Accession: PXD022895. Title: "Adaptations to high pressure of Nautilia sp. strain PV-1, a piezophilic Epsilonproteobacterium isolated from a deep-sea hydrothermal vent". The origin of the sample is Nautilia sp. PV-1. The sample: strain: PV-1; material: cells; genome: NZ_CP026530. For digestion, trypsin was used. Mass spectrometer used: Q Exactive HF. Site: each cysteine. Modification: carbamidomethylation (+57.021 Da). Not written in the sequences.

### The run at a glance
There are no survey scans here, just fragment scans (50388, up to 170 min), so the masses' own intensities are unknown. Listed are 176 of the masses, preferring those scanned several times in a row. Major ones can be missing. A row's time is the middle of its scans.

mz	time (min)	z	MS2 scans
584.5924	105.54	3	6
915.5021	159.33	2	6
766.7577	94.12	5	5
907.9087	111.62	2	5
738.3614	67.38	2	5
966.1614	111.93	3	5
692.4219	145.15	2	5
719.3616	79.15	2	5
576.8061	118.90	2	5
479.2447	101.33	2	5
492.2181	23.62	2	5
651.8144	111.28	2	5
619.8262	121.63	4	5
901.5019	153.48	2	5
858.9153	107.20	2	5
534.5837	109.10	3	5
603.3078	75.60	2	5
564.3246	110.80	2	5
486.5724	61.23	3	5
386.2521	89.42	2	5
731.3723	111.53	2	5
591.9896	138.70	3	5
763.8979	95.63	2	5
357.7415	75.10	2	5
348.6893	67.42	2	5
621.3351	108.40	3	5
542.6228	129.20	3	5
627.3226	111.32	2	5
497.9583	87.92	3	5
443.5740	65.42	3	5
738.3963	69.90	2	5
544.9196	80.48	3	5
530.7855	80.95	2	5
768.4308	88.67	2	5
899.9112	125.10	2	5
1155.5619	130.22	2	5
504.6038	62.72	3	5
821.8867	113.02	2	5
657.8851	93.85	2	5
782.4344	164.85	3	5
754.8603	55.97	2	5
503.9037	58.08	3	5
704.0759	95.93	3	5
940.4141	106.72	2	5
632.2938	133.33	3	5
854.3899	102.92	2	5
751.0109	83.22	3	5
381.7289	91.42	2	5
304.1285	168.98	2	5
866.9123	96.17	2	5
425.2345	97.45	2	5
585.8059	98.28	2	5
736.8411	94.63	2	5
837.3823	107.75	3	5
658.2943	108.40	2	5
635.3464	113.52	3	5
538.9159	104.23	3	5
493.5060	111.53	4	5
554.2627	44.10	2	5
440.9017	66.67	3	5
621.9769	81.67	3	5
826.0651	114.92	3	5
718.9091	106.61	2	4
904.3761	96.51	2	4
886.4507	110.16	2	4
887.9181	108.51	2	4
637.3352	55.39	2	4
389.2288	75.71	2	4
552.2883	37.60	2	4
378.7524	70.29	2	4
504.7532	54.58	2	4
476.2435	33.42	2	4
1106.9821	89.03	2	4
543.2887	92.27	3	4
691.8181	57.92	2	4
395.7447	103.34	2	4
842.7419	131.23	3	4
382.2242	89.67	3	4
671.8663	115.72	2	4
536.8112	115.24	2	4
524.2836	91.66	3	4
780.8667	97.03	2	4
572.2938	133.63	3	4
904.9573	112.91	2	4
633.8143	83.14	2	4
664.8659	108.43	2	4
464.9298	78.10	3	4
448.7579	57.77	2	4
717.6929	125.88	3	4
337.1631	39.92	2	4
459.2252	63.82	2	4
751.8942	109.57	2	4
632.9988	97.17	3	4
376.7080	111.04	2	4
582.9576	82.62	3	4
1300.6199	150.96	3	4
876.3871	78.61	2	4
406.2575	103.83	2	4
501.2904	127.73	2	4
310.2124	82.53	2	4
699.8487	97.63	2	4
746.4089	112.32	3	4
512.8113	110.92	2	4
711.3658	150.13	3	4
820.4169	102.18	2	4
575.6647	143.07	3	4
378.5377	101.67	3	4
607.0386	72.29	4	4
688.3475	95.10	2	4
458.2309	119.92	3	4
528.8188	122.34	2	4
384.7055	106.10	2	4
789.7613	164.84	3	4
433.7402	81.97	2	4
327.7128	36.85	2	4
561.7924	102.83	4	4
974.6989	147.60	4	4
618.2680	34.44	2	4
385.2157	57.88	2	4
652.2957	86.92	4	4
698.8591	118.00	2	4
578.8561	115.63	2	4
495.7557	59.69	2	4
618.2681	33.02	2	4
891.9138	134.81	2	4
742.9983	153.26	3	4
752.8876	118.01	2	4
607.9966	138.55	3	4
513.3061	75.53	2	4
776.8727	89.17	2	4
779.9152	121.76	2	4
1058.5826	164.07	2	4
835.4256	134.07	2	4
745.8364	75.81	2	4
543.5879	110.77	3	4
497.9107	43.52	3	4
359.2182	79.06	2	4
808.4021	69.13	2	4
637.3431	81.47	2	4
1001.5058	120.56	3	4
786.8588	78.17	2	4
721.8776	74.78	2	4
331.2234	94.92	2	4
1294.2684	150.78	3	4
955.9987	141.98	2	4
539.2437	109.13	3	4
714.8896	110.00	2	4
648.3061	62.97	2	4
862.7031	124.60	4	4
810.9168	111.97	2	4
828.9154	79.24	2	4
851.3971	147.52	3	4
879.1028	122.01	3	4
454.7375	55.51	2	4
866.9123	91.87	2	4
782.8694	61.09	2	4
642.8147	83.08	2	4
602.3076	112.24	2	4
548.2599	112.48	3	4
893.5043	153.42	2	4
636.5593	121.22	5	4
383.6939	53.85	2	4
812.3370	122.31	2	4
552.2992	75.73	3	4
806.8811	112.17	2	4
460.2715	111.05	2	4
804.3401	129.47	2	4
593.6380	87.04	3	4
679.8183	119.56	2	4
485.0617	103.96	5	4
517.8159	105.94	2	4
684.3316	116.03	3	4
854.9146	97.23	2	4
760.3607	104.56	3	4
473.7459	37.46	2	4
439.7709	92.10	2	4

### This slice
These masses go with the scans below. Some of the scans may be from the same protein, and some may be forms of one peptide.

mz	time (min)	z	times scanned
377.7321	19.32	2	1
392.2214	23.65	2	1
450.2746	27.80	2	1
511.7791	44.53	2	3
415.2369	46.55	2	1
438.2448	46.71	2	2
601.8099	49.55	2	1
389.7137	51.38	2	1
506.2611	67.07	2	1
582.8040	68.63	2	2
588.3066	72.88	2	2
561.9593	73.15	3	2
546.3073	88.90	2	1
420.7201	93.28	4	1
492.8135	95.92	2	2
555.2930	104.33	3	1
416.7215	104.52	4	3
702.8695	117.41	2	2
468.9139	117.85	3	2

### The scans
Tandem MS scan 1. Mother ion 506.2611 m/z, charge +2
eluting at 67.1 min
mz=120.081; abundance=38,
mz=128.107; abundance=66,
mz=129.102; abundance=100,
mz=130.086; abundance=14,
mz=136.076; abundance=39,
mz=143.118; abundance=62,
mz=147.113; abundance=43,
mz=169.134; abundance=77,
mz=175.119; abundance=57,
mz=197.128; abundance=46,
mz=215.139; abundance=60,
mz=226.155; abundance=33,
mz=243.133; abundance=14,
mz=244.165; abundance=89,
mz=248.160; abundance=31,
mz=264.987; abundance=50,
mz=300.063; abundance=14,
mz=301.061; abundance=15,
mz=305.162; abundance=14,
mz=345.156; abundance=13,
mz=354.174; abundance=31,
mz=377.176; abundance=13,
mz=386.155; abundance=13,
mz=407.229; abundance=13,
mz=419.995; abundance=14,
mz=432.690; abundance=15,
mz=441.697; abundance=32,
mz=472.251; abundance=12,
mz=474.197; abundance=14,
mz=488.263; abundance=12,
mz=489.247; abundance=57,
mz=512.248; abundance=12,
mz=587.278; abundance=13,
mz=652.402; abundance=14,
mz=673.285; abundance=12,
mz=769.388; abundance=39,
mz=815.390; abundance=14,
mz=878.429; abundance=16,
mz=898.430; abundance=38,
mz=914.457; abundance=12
Annotated peaks:
147.113 y1
244.165 y2
407.229 y3
769.388 y6
898.430 y7
243.133 b2
129.102 y1-H2O
130.086 y1-NH3
226.155 y2-H2O
587.278 b5-H2O
215.139 a2
120.081 imm. F
136.076 imm. Y
Shortlist: {"IENFTYPK": "very likely, 90%"}
From: Thymidylate synthase (NAMH_0018, B9L752, Nautilia profundicola)

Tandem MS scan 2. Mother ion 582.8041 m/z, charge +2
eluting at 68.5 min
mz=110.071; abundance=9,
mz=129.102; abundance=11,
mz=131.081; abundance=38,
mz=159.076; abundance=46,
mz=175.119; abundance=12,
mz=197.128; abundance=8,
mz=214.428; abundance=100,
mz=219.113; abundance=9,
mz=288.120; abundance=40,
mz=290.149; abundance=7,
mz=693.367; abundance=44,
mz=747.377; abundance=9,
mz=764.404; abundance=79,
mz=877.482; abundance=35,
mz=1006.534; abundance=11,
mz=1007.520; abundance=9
Annotated peaks:
175.119 y1
693.367 y5
764.404 y6
877.482 y7
1006.534 y8
159.076 b2
288.120 b3
747.377 y6-NH3
131.081 a2
Shortlist: {"SAEIANQYLR": "near certain, 99%"}
From: Single-stranded DNA-binding protein (ssb, B9L5W8, Nautilia profundicola)

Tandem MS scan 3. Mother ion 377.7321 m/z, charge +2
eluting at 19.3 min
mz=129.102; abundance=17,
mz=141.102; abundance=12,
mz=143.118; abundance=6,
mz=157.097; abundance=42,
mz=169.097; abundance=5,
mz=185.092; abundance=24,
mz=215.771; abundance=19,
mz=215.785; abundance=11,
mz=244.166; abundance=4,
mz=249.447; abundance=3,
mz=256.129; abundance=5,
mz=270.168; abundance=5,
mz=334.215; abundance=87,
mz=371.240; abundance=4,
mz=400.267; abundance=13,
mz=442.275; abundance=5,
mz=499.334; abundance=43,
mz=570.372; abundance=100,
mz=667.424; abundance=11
Annotated peaks:
244.166 y2
400.267 y3
499.334 y4
570.372 y5
667.424 y6
334.215 y6++
185.092 b2
256.129 b3
129.102 y1-H2O
157.097 a2
141.102 int. PA-CO
169.097 int. PA
Shortlist: {"SPAVRPK": "near certain, 99%"}
From: Thymidylate synthase (NAMH_0018, B9L752, Nautilia profundicola)

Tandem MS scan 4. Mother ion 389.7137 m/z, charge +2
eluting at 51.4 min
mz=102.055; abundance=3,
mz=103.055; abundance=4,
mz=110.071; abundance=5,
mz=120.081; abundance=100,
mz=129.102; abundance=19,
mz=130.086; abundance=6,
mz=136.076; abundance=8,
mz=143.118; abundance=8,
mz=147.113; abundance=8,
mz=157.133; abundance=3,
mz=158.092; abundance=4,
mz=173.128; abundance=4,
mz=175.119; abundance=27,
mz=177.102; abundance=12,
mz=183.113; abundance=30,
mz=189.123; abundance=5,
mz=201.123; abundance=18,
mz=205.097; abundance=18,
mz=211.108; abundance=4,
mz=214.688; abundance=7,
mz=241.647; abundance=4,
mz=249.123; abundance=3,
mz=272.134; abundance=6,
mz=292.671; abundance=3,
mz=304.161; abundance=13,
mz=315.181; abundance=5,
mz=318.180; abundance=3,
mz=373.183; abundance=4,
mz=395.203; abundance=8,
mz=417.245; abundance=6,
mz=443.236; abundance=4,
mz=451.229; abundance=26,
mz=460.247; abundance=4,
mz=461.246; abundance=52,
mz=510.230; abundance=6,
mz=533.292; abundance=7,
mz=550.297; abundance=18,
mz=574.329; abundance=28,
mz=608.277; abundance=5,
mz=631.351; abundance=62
Annotated peaks:
175.119 y1
461.246 y4
574.329 y5
631.351 y6
205.097 b2
318.180 b3
158.092 y1-NH3
272.134 y2-NH3
373.183 y3-NH3
443.236 y4-H2O
177.102 a2
120.081 imm. F
Shortlist: {"FGLATNR": "very likely, 95%"}
From: Single-stranded DNA-binding protein (ssb, B9L5W8, Nautilia profundicola)

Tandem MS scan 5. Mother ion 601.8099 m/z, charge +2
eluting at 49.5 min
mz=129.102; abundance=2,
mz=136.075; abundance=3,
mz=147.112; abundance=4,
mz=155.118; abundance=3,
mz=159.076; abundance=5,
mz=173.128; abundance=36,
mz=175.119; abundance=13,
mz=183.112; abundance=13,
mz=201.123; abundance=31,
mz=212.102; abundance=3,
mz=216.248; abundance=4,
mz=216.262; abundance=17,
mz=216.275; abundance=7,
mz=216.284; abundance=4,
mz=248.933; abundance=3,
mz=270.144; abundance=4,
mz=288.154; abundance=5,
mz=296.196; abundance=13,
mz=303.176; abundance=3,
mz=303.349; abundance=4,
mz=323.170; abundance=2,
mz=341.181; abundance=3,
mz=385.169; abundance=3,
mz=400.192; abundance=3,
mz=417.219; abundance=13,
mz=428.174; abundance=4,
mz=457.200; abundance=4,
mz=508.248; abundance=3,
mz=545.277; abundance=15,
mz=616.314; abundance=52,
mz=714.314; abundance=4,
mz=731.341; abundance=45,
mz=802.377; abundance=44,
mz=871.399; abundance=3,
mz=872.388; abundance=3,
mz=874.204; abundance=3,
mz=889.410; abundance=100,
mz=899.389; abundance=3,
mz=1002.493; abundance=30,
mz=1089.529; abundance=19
Annotated peaks:
175.119 y1
303.176 y2
417.219 y3
545.277 y4
616.314 y5
731.341 y6
802.377 y7
889.410 y8
1002.493 y9
1089.529 y10
201.123 b2
400.192 y3-NH3
714.314 y6-NH3
871.399 y8-H2O
872.388 y8-NH3
183.112 b2-H2O
296.196 b3-H2O
173.128 a2
159.076 int. SA
270.144 int. SLS-H2O
288.154 int. SLS
Shortlist: {"LSLSADAQNQR": "near certain, 99%"}
From: Thymidylate synthase (NAMH_0018, B9L752, Nautilia profundicola)

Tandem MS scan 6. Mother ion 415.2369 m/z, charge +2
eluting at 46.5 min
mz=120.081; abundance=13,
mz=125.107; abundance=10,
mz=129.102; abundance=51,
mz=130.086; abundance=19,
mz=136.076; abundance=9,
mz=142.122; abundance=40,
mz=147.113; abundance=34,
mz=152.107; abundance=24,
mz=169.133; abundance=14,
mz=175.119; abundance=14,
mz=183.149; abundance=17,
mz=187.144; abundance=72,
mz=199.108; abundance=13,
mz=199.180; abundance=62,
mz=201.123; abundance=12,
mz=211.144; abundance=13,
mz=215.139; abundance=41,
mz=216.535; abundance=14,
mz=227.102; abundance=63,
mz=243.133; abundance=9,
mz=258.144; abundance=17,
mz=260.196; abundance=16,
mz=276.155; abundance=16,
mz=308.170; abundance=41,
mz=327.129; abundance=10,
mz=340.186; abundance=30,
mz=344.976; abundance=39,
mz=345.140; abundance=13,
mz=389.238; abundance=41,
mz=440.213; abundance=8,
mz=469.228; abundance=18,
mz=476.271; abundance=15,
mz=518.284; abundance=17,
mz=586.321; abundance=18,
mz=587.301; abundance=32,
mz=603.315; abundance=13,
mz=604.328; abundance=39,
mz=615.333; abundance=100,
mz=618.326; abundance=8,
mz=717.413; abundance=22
Annotated peaks:
147.113 y1
276.155 y2
389.238 y3
518.284 y4
615.333 y5
308.170 y5++
215.139 b2
129.102 y1-H2O
130.086 y1-NH3
258.144 y2-H2O
187.144 a2
340.186 int. PEI
469.228 int. PEIE
Shortlist: {"LTPEIEK": "very likely, 85%", "none of these": "long shot, 15%"}
From: Thymidylate synthase (NAMH_0018, B9L752, Nautilia profundicola)

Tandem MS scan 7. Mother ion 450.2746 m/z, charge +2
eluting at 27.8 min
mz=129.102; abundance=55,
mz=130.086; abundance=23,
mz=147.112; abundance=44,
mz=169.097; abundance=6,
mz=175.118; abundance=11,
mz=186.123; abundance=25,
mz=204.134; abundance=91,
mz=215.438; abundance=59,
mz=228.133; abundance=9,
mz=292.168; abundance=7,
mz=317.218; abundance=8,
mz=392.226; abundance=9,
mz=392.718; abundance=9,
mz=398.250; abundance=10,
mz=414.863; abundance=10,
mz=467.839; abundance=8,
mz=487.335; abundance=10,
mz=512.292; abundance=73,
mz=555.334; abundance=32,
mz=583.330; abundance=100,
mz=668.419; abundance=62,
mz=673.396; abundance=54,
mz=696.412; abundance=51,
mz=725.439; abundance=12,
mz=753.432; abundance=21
Annotated peaks:
147.112 y1
204.134 y2
317.218 y3
398.250 b3
512.292 b4
583.330 b5
292.168 b5++
696.412 b6
753.432 b7
129.102 y1-H2O
130.086 y1-NH3
186.123 y2-H2O
555.334 a5
668.419 a6
725.439 a7
Shortlist: {"RIQNAIGK": "near certain, 99%"}
From: Methyl-accepting chemotaxis sensory transducer (NAMH_0824, B9L9B9, Nautilia profundicola)

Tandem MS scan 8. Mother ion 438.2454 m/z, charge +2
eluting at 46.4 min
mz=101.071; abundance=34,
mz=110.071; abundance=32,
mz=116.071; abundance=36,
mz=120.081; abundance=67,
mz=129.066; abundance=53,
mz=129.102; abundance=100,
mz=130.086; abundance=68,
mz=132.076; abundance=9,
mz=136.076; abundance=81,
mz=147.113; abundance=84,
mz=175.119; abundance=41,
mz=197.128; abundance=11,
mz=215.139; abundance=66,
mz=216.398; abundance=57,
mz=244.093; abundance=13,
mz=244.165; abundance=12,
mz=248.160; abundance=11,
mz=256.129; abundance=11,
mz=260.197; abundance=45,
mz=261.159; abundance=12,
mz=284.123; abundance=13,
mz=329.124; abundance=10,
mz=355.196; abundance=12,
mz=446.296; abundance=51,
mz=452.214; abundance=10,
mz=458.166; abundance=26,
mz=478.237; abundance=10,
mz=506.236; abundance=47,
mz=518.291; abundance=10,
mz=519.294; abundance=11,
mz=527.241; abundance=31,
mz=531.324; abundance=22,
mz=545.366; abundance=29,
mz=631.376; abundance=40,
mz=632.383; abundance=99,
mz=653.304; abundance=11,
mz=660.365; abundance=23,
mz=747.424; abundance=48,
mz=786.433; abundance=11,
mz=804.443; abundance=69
Annotated peaks:
147.113 y1
260.197 y2
446.296 y4
545.366 y5
747.424 y7
804.443 y8
129.066 b2
244.093 b3
129.102 y1-H2O
130.086 y1-NH3
215.139 y4-NH3++
786.433 y8-H2O
101.071 a2
Shortlist: {"AGDSVSVIK": "near certain, 98%"}
From: PhnA protein (NAMH_0937, B9L9N1, Nautilia profundicola)

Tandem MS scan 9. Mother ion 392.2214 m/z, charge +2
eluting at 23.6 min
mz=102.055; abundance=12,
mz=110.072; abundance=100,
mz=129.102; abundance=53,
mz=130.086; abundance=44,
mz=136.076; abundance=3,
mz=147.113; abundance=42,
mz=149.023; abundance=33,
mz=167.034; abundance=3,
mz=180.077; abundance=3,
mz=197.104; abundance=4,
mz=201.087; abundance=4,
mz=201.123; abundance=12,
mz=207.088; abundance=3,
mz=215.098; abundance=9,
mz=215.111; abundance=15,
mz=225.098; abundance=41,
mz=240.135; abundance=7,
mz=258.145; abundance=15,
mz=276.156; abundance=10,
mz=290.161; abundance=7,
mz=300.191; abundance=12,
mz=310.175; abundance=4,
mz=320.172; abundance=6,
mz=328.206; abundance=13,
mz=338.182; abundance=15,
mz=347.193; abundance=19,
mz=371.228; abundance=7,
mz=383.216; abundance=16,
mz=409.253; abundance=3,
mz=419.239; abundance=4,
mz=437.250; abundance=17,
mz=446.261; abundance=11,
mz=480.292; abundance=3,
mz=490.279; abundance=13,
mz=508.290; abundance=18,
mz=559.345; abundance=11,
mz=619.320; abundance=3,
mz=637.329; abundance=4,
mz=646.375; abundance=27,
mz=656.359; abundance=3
Annotated peaks:
147.113 y1
276.156 y2
347.193 y3
446.261 y4
559.345 y5
646.375 y6
225.098 b2
338.182 b3
437.250 b4
508.290 b5
637.329 b6
129.102 y1-H2O
130.086 y1-NH3
258.145 y2-H2O
207.088 b2-H2O
320.172 b3-H2O
419.239 b4-H2O
490.279 b5-H2O
619.320 b6-H2O
197.104 a2
409.253 a4
480.292 a5
383.216 precursor-H2O++
201.087 int. AE
201.123 int. SI
300.191 int. SIV
371.228 int. SIVA
102.055 imm. E
110.072 imm. H
Shortlist: {"HSIVAEK": "near certain, 99%"}
From: Single-stranded DNA-binding protein (ssb, B9L5W8, Nautilia profundicola)

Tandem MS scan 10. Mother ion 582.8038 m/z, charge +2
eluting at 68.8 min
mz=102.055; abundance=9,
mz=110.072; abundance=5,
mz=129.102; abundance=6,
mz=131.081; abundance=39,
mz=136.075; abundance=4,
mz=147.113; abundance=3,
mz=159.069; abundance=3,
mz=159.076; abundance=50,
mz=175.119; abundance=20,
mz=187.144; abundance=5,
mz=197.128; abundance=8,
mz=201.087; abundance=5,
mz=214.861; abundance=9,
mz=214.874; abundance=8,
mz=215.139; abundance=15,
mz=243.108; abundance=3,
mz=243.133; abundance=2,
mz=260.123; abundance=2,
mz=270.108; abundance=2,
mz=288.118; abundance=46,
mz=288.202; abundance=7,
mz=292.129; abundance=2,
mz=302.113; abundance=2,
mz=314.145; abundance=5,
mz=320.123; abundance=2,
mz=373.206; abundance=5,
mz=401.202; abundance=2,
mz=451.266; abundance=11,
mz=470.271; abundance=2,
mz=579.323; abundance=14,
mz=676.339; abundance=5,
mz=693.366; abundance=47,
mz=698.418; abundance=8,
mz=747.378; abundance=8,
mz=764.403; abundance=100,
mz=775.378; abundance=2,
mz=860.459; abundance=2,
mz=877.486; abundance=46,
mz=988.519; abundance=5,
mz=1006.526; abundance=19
Same precursor as scan 2 and at about the same time. Recurring here: that scan's b2, b3, y1, y5, y6, y7 and y8.
Annotated peaks:
175.119 y1
288.202 y2
451.266 y3
579.323 y4
693.366 y5
764.403 y6
877.486 y7
1006.526 y8
159.076 b2
288.118 b3
401.202 b4
676.339 y5-NH3
747.378 y6-NH3
860.459 y7-NH3
988.519 y8-H2O
270.108 b3-H2O
131.081 a2
260.123 a3
373.206 a4
201.087 int. AE
215.139 int. EI-CO
243.108 int. NQ
243.133 int. EI
292.129 int. QY
314.145 int. ANQ
102.055 imm. E
136.075 imm. Y
Shortlist: {"SAEIANQYLR": "near certain, 99%"}
From: Single-stranded DNA-binding protein (ssb, B9L5W8, Nautilia profundicola)

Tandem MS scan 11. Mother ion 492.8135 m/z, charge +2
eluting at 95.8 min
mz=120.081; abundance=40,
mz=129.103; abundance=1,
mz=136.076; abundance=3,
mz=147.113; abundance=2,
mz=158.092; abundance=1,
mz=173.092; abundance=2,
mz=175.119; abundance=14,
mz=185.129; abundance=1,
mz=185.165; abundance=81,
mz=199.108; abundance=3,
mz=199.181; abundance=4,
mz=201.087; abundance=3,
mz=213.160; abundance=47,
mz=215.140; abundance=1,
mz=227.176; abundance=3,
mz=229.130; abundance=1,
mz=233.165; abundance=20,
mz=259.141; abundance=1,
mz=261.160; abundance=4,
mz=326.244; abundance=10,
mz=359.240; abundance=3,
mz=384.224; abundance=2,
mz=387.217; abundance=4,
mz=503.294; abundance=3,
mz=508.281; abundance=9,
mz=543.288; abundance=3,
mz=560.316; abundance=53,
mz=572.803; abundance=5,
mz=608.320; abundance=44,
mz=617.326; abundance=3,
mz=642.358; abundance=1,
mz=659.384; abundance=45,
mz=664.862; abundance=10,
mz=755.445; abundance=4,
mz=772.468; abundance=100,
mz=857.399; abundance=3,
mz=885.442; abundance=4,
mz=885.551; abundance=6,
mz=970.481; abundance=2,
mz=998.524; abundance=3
Annotated peaks:
175.119 y1
503.294 y4
560.316 y5
659.384 y6
772.468 y7
885.551 y8
213.160 b2
326.244 b3
158.092 y1-NH3
259.141 y2-NH3
543.288 y5-NH3
642.358 y6-NH3
755.445 y7-NH3
185.165 a2
199.181 int. IL-CO
215.140 int. LT
227.176 int. IL
384.224 int. LVGN
Shortlist: {"VILVGNLTR": "near certain, 99%"}
From: Single-stranded DNA-binding protein (ssb, B9L5W8, Nautilia profundicola)

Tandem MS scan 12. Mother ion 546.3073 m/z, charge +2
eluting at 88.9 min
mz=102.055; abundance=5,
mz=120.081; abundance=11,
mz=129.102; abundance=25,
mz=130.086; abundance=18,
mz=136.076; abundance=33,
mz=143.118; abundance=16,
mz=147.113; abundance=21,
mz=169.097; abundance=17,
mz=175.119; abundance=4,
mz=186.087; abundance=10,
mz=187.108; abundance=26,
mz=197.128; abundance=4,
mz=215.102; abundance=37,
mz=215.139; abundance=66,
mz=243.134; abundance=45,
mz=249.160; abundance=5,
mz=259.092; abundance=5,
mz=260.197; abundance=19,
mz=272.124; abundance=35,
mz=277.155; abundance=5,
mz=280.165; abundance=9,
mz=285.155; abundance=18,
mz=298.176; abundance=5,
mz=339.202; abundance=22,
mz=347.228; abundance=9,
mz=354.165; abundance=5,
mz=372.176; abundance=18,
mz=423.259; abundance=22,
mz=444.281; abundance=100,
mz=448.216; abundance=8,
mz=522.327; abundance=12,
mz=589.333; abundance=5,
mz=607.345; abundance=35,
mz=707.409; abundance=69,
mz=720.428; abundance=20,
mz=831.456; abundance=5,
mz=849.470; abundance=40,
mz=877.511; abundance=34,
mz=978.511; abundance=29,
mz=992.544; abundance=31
Annotated peaks:
147.113 y1
260.197 y2
423.259 y3
522.327 y4
707.409 y6
877.511 y8
992.544 y9
215.102 b2
272.124 b3
129.102 y1-H2O
130.086 y1-NH3
187.108 a2
285.155 int. GQV
448.216 int. GQVY
136.076 imm. Y
Shortlist: {"VDGIGQVYLK": "near certain, 99%"}
From: PhnA protein (NAMH_0937, B9L9N1, Nautilia profundicola)

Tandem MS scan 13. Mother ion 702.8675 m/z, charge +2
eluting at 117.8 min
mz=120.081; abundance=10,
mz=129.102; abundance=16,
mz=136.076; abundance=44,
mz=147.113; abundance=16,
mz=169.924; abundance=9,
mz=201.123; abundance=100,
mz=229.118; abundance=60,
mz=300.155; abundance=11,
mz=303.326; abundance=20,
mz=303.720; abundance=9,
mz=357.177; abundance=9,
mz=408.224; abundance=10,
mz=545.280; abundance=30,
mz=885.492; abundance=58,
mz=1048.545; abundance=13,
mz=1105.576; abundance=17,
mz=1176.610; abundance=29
Annotated peaks:
147.113 y1
408.224 y3
545.280 y4
885.492 y8
1105.576 y10
1176.610 y11
229.118 b2
300.155 b3
357.177 b4
129.102 y1-H2O
201.123 a2
120.081 imm. F
136.076 imm. Y
Shortlist: {"DIAGYGGLIHNFK": "near certain, 99%"}
From: Methyl-accepting chemotaxis sensory transducer (NAMH_0824, B9L9B9, Nautilia profundicola)

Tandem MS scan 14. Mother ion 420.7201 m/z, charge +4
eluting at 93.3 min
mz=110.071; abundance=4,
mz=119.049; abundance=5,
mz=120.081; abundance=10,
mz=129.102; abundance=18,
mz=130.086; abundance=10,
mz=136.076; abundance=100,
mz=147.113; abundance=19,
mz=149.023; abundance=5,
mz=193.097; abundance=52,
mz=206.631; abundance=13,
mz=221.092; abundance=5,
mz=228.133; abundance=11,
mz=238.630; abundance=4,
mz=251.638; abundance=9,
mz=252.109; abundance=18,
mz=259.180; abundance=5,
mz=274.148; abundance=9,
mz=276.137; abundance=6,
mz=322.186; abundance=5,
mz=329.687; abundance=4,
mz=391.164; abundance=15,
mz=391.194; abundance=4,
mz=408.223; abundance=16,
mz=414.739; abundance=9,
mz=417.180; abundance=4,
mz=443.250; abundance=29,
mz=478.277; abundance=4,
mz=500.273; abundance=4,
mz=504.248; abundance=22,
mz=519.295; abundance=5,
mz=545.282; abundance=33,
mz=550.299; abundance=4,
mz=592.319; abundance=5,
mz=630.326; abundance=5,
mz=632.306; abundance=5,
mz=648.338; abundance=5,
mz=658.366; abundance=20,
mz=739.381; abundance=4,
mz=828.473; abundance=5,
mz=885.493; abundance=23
Compared with scan 13, the neutral mass is about 275.13 Da heavier. The peaks in common include scan 13's y1, y3, y4 and y8. Moved by the same mass: scan 13's b2 to 504.248 (b4 here), b4 to 632.306 (b6 here).
Annotated peaks:
147.113 y1
408.223 y3
545.282 y4
658.366 y5
329.687 y5++
828.473 y7
414.739 y7++
885.493 y8
443.250 y8++
276.137 b2
391.164 b3
504.248 b4
632.306 b6
129.102 y1-H2O
130.086 y1-NH3
391.194 y3-NH3
193.097 int. GY-CO
221.092 int. GY
228.133 int. GGL
252.109 int. HN
478.277 int. LIHN
110.071 imm. H
120.081 imm. F
136.076 imm. Y
Shortlist: {"M(ox)KDIAGYGGLIHNFK": "near certain, 99%"}
From: Methyl-accepting chemotaxis sensory transducer (NAMH_0824, B9L9B9, Nautilia profundicola)

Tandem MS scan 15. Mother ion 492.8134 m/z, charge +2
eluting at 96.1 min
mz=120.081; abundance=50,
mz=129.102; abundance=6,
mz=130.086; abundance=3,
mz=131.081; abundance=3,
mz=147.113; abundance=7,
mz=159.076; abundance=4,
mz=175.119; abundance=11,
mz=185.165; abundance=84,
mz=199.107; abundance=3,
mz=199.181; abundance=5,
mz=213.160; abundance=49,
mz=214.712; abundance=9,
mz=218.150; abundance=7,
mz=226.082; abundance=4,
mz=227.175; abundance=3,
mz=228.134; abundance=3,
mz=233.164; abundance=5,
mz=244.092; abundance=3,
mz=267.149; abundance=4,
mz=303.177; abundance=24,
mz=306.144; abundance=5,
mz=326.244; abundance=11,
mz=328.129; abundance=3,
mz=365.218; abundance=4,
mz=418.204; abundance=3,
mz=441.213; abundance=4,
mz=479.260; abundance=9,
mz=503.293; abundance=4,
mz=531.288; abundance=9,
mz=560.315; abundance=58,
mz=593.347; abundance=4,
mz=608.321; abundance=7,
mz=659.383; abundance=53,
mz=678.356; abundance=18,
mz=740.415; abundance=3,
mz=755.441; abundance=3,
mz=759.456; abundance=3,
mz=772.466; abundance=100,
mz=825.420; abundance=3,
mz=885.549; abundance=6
Same precursor as scan 11 and at about the same time. Shared peaks include scan 11's b2, b3, y1, y4, y5, y6, y7 and y8.
Annotated peaks:
175.119 y1
503.293 y4
560.315 y5
659.383 y6
772.466 y7
885.549 y8
213.160 b2
326.244 b3
755.441 y7-NH3
185.165 a2
199.181 int. IL-CO
227.175 int. IL
228.134 int. NL
Shortlist: {"VILVGNLTR": "near certain, 99%"}
From: Single-stranded DNA-binding protein (ssb, B9L5W8, Nautilia profundicola)

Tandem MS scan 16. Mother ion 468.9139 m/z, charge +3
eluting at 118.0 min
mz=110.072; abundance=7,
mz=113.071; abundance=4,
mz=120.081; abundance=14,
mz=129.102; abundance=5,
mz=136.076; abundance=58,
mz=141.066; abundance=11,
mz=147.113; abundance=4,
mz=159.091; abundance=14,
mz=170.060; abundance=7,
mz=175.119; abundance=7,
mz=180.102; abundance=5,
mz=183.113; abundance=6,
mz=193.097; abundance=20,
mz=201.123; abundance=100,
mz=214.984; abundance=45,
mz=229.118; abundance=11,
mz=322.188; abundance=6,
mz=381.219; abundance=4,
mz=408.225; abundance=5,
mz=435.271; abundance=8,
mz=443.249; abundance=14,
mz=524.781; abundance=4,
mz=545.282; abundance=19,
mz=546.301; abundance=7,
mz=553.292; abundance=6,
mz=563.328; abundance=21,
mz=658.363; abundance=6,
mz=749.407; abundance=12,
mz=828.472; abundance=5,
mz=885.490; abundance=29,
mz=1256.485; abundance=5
The same neutral mass as scan 13, in a different charge state and at about the same time. Recurring here: that scan's b2, y1, y3, y4 and y8.
Annotated peaks:
147.113 y1
408.225 y3
545.282 y4
658.363 y5
828.472 y7
885.490 y8
443.249 y8++
524.781 y9++
553.292 y10++
229.118 b2
129.102 y1-H2O
201.123 a2
110.072 imm. H
120.081 imm. F
136.076 imm. Y
Shortlist: {"DIAGYGGLIHNFK": "near certain, 99%"}
From: Methyl-accepting chemotaxis sensory transducer (NAMH_0824, B9L9B9, Nautilia profundicola)

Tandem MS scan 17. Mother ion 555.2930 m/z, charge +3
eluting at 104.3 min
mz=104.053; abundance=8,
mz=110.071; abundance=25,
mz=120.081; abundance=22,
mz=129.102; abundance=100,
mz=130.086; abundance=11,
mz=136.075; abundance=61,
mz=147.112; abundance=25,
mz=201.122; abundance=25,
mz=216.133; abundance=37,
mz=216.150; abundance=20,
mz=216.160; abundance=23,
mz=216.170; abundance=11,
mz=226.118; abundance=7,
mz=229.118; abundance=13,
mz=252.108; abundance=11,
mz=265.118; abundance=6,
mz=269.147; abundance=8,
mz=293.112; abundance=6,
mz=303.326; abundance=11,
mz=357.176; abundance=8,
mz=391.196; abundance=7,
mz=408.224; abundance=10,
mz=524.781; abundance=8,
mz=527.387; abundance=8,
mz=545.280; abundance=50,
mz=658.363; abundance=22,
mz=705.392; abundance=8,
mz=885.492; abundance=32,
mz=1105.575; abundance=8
Compared with scan 14, the neutral mass is about 15.99 Da lighter. Recurring here: that scan's y1, y3, y4, y5 and y8.
Annotated peaks:
147.112 y1
408.224 y3
545.280 y4
658.363 y5
885.492 y8
524.781 y9++
1105.575 y10
129.102 y1-H2O
130.086 y1-NH3
391.196 y3-NH3
201.122 int. DI-CO
229.118 int. DI
252.108 int. HN
357.176 int. DIAG
104.053 imm. M
110.071 imm. H
120.081 imm. F
136.075 imm. Y
Shortlist: {"MKDIAGYGGLIHNFK": "near certain, 99%"}
From: Methyl-accepting chemotaxis sensory transducer (NAMH_0824, B9L9B9, Nautilia profundicola)

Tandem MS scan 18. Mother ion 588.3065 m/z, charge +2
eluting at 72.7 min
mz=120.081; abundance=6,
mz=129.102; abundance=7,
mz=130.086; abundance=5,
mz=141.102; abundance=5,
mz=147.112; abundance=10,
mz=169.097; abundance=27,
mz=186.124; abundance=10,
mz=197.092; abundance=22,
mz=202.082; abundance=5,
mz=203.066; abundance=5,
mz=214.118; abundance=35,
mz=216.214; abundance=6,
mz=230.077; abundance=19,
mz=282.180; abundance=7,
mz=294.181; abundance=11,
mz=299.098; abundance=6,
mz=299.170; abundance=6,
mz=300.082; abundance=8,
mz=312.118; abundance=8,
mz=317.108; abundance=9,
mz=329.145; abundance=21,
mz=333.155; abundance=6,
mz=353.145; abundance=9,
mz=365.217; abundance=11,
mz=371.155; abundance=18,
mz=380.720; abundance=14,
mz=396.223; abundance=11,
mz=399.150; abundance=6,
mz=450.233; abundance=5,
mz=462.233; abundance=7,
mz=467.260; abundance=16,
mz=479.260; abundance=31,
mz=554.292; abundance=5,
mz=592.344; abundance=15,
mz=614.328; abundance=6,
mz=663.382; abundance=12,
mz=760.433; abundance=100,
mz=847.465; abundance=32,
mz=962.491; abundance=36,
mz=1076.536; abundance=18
Annotated peaks:
147.112 y1
294.181 y2
365.217 y3
479.260 y4
592.344 y5
663.382 y6
760.433 y7
380.720 y7++
847.465 y8
962.491 y9
1076.536 y10
214.118 b2
329.145 b3
129.102 y1-H2O
130.086 y1-NH3
462.233 y4-NH3
197.092 b2-NH3
312.118 b3-NH3
399.150 b4-NH3
186.124 a2
141.102 int. PA-CO
169.097 int. PA
202.082 int. ND-CO
203.066 int. DS
230.077 int. ND
282.180 int. PAI
299.098 int. NDS-H2O
299.170 int. AIN
317.108 int. NDS
333.155 int. NAF
371.155 int. DSPA
396.223 int. PAIN
467.260 int. PAINA
614.328 int. PAINAF
120.081 imm. F
Shortlist: {"VNDSPAINAFK": "near certain, 99%"}
From: Methyl-accepting chemotaxis sensory transducer (NAMH_0824, B9L9B9, Nautilia profundicola)

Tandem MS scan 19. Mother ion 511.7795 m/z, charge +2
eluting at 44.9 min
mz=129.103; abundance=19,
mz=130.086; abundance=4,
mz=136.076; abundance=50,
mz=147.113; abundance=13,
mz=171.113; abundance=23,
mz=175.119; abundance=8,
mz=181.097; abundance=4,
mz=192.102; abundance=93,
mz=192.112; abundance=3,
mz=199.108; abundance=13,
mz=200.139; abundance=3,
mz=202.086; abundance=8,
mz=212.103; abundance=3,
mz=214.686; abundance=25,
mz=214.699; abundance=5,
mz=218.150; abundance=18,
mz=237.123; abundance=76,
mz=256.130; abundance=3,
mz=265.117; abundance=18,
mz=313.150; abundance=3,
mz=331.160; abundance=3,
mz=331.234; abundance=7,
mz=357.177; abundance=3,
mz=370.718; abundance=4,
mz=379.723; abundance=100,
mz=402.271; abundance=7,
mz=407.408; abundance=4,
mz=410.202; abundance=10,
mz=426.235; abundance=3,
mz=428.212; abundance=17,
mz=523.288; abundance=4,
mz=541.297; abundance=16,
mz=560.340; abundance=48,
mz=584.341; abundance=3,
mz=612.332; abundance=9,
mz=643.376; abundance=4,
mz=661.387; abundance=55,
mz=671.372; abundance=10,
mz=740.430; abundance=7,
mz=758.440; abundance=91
Annotated peaks:
147.113 y1
218.150 y2
331.234 y3
402.271 y4
560.340 y6
661.387 y7
758.440 y8
379.723 y8++
265.117 b2
129.103 y1-H2O
130.086 y1-NH3
200.139 y2-H2O
643.376 y7-H2O
740.430 y8-H2O
370.718 y8-H2O++
237.123 a2
171.113 int. TP-CO
181.097 int. TP-H2O
199.108 int. TP
256.130 int. PTG
331.160 int. TGTA
357.177 int. TPTG
428.212 int. PTGTA
541.297 int. PTGTAI
136.076 imm. Y
Shortlist: {"YTPTGTAIAK": "near certain, 99%"}
From: Single-stranded DNA-binding protein (ssb, B9L5W8, Nautilia profundicola)

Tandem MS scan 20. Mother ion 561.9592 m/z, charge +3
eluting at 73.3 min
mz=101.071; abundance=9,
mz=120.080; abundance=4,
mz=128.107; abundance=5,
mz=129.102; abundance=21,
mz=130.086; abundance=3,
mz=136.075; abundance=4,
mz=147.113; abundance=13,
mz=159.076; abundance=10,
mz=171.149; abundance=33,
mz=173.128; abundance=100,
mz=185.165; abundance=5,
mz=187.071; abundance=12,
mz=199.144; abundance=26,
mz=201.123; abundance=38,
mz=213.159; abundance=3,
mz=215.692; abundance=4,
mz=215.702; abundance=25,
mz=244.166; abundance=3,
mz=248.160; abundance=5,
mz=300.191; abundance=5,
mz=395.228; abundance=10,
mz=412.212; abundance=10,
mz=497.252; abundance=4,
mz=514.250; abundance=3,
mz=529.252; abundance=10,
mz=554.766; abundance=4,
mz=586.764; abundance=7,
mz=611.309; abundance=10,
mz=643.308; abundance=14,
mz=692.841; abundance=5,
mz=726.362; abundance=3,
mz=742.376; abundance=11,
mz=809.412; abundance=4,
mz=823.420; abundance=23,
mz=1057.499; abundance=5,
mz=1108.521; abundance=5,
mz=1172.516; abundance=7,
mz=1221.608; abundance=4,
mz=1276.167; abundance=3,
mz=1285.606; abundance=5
Annotated peaks:
147.113 y1
248.160 y2
395.228 y3
1057.499 y9
529.252 y9++
1172.516 y10
586.764 y10++
1285.606 y11
643.308 y11++
692.841 y12++
742.376 y13++
201.123 b2
300.191 b3
129.102 y1-H2O
130.086 y1-NH3
497.252 y9-CH4SO++
1108.521 y10-CH4SO
554.766 y10-CH4SO++
1221.608 y11-CH4SO
611.309 y11-CH4SO++
173.128 a2
159.076 int. SA
171.149 int. VV-CO
185.165 int. VL-CO
199.144 int. VV
213.159 int. VL
120.080 imm. F
Shortlist: {"TVVVLDSAM(ox)NKDFTK": "near certain, 99%"}
From: Methyl-accepting chemotaxis sensory transducer (NAMH_0824, B9L9B9, Nautilia profundicola)

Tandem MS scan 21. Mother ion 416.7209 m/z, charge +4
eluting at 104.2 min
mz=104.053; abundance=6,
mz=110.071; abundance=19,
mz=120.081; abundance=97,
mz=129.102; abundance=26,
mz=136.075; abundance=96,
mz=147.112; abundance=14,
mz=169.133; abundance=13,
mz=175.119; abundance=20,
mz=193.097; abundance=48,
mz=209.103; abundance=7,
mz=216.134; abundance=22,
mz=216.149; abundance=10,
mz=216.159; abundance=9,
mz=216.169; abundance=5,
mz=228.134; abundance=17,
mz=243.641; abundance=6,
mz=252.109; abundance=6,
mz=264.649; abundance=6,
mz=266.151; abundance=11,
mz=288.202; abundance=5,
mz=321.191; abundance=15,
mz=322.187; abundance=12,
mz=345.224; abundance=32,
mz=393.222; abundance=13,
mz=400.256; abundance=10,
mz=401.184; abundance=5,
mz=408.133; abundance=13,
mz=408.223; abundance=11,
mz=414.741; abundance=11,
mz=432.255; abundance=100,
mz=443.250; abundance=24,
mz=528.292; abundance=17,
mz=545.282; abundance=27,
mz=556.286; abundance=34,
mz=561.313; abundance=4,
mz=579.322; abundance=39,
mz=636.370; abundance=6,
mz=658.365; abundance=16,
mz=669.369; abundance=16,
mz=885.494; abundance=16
The same neutral mass as scan 17, in a different charge state and at about the same time. Recurring here: scan 17's y1, y3, y4, y5 and y8.
Annotated peaks:
147.112 y1
408.223 y3
545.282 y4
658.365 y5
414.741 y7++
885.494 y8
443.250 y8++
129.102 y1-H2O
228.134 int. GGL
104.053 imm. M
110.071 imm. H
120.081 imm. F
136.075 imm. Y
Shortlist: {"MKDIAGYGGLIHNFK": "very likely, 90%"}
From: Methyl-accepting chemotaxis sensory transducer (NAMH_0824, B9L9B9, Nautilia profundicola)

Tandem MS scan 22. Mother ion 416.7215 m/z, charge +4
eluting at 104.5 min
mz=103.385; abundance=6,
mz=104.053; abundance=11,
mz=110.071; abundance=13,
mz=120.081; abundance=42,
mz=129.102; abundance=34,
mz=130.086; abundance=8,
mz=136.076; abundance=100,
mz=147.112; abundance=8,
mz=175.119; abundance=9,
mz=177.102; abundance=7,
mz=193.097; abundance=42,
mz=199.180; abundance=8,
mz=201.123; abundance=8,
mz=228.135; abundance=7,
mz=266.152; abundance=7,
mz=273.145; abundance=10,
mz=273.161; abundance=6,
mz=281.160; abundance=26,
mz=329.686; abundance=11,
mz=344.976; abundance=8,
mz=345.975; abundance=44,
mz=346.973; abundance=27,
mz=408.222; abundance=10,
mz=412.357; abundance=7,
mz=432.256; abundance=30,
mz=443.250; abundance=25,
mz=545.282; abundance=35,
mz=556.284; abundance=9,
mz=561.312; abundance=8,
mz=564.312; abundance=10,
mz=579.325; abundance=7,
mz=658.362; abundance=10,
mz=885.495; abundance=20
The same neutral mass as scan 17, in a different charge state and at about the same time. Recurring here: that scan's y1, y3, y4, y5 and y8.
Annotated peaks:
147.112 y1
408.222 y3
545.282 y4
273.145 y4++
658.362 y5
329.686 y5++
885.495 y8
443.250 y8++
129.102 y1-H2O
130.086 y1-NH3
228.135 int. GGL
104.053 imm. M
110.071 imm. H
120.081 imm. F
136.076 imm. Y
Shortlist: {"MKDIAGYGGLIHNFK": "very likely, 90%"}
From: Methyl-accepting chemotaxis sensory transducer (NAMH_0824, B9L9B9, Nautilia profundicola)

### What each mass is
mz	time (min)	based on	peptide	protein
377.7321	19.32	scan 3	SPAVRPK	Thymidylate synthase (B9L752)
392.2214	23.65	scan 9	HSIVAEK	ssb
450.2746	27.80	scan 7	RIQNAIGK	Methyl-accepting chemotaxis sensory transducer (B9L9B9)
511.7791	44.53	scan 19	YTPTGTAIAK	ssb
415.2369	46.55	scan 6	LTPEIEK	Thymidylate synthase (B9L752)
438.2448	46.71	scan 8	AGDSVSVIK	PhnA protein (B9L9N1)
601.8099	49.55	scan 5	LSLSADAQNQR	Thymidylate synthase (B9L752)
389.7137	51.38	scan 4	FGLATNR	ssb
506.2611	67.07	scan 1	IENFTYPK	Thymidylate synthase (B9L752)
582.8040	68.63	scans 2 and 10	SAEIANQYLR	ssb
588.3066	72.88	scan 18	VNDSPAINAFK	Methyl-accepting chemotaxis sensory transducer (B9L9B9)
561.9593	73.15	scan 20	TVVVLDSAM(ox)NKDFTK	Methyl-accepting chemotaxis sensory transducer (B9L9B9)
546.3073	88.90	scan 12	VDGIGQVYLK	PhnA protein (B9L9N1)
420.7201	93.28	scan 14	M(ox)KDIAGYGGLIHNFK	Methyl-accepting chemotaxis sensory transducer (B9L9B9)
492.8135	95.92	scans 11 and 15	VILVGNLTR	ssb
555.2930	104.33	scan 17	MKDIAGYGGLIHNFK	Methyl-accepting chemotaxis sensory transducer (B9L9B9)
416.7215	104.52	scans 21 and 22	MKDIAGYGGLIHNFK	Methyl-accepting chemotaxis sensory transducer (B9L9B9)
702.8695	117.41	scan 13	DIAGYGGLIHNFK	Methyl-accepting chemotaxis sensory transducer (B9L9B9)
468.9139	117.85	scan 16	DIAGYGGLIHNFK	Methyl-accepting chemotaxis sensory transducer (B9L9B9)

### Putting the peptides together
- Scans 1, 3, 5 and 6: 4 peptides of Thymidylate synthase (NAMH_0018, B9L752, Nautilia profundicola). These scans cover residues 98-105, 130-136, 283-293 and 297-303 of its 446 residues.
- Scans 2, 4, 9, 10, 11, 15 and 19: 5 peptides of Single-stranded DNA-binding protein (ssb, B9L5W8, Nautilia profundicola). These scans cover residues 5-13, 19-35, 60-69 and 96-102 of its 157 residues.
- Scans 7, 13, 14, 16, 17, 18, 20, 21 and 22: 5 peptides of Methyl-accepting chemotaxis sensory transducer (NAMH_0824, B9L9B9, Nautilia profundicola). These scans cover residues 260-274, 351-361 and 553-575 of its 785 residues.
- Scans 8 and 12: 2 peptides of PhnA protein (NAMH_0937, B9L9N1, Nautilia profundicola). These scans cover residues 119-127 and 160-169 of its 176 residues.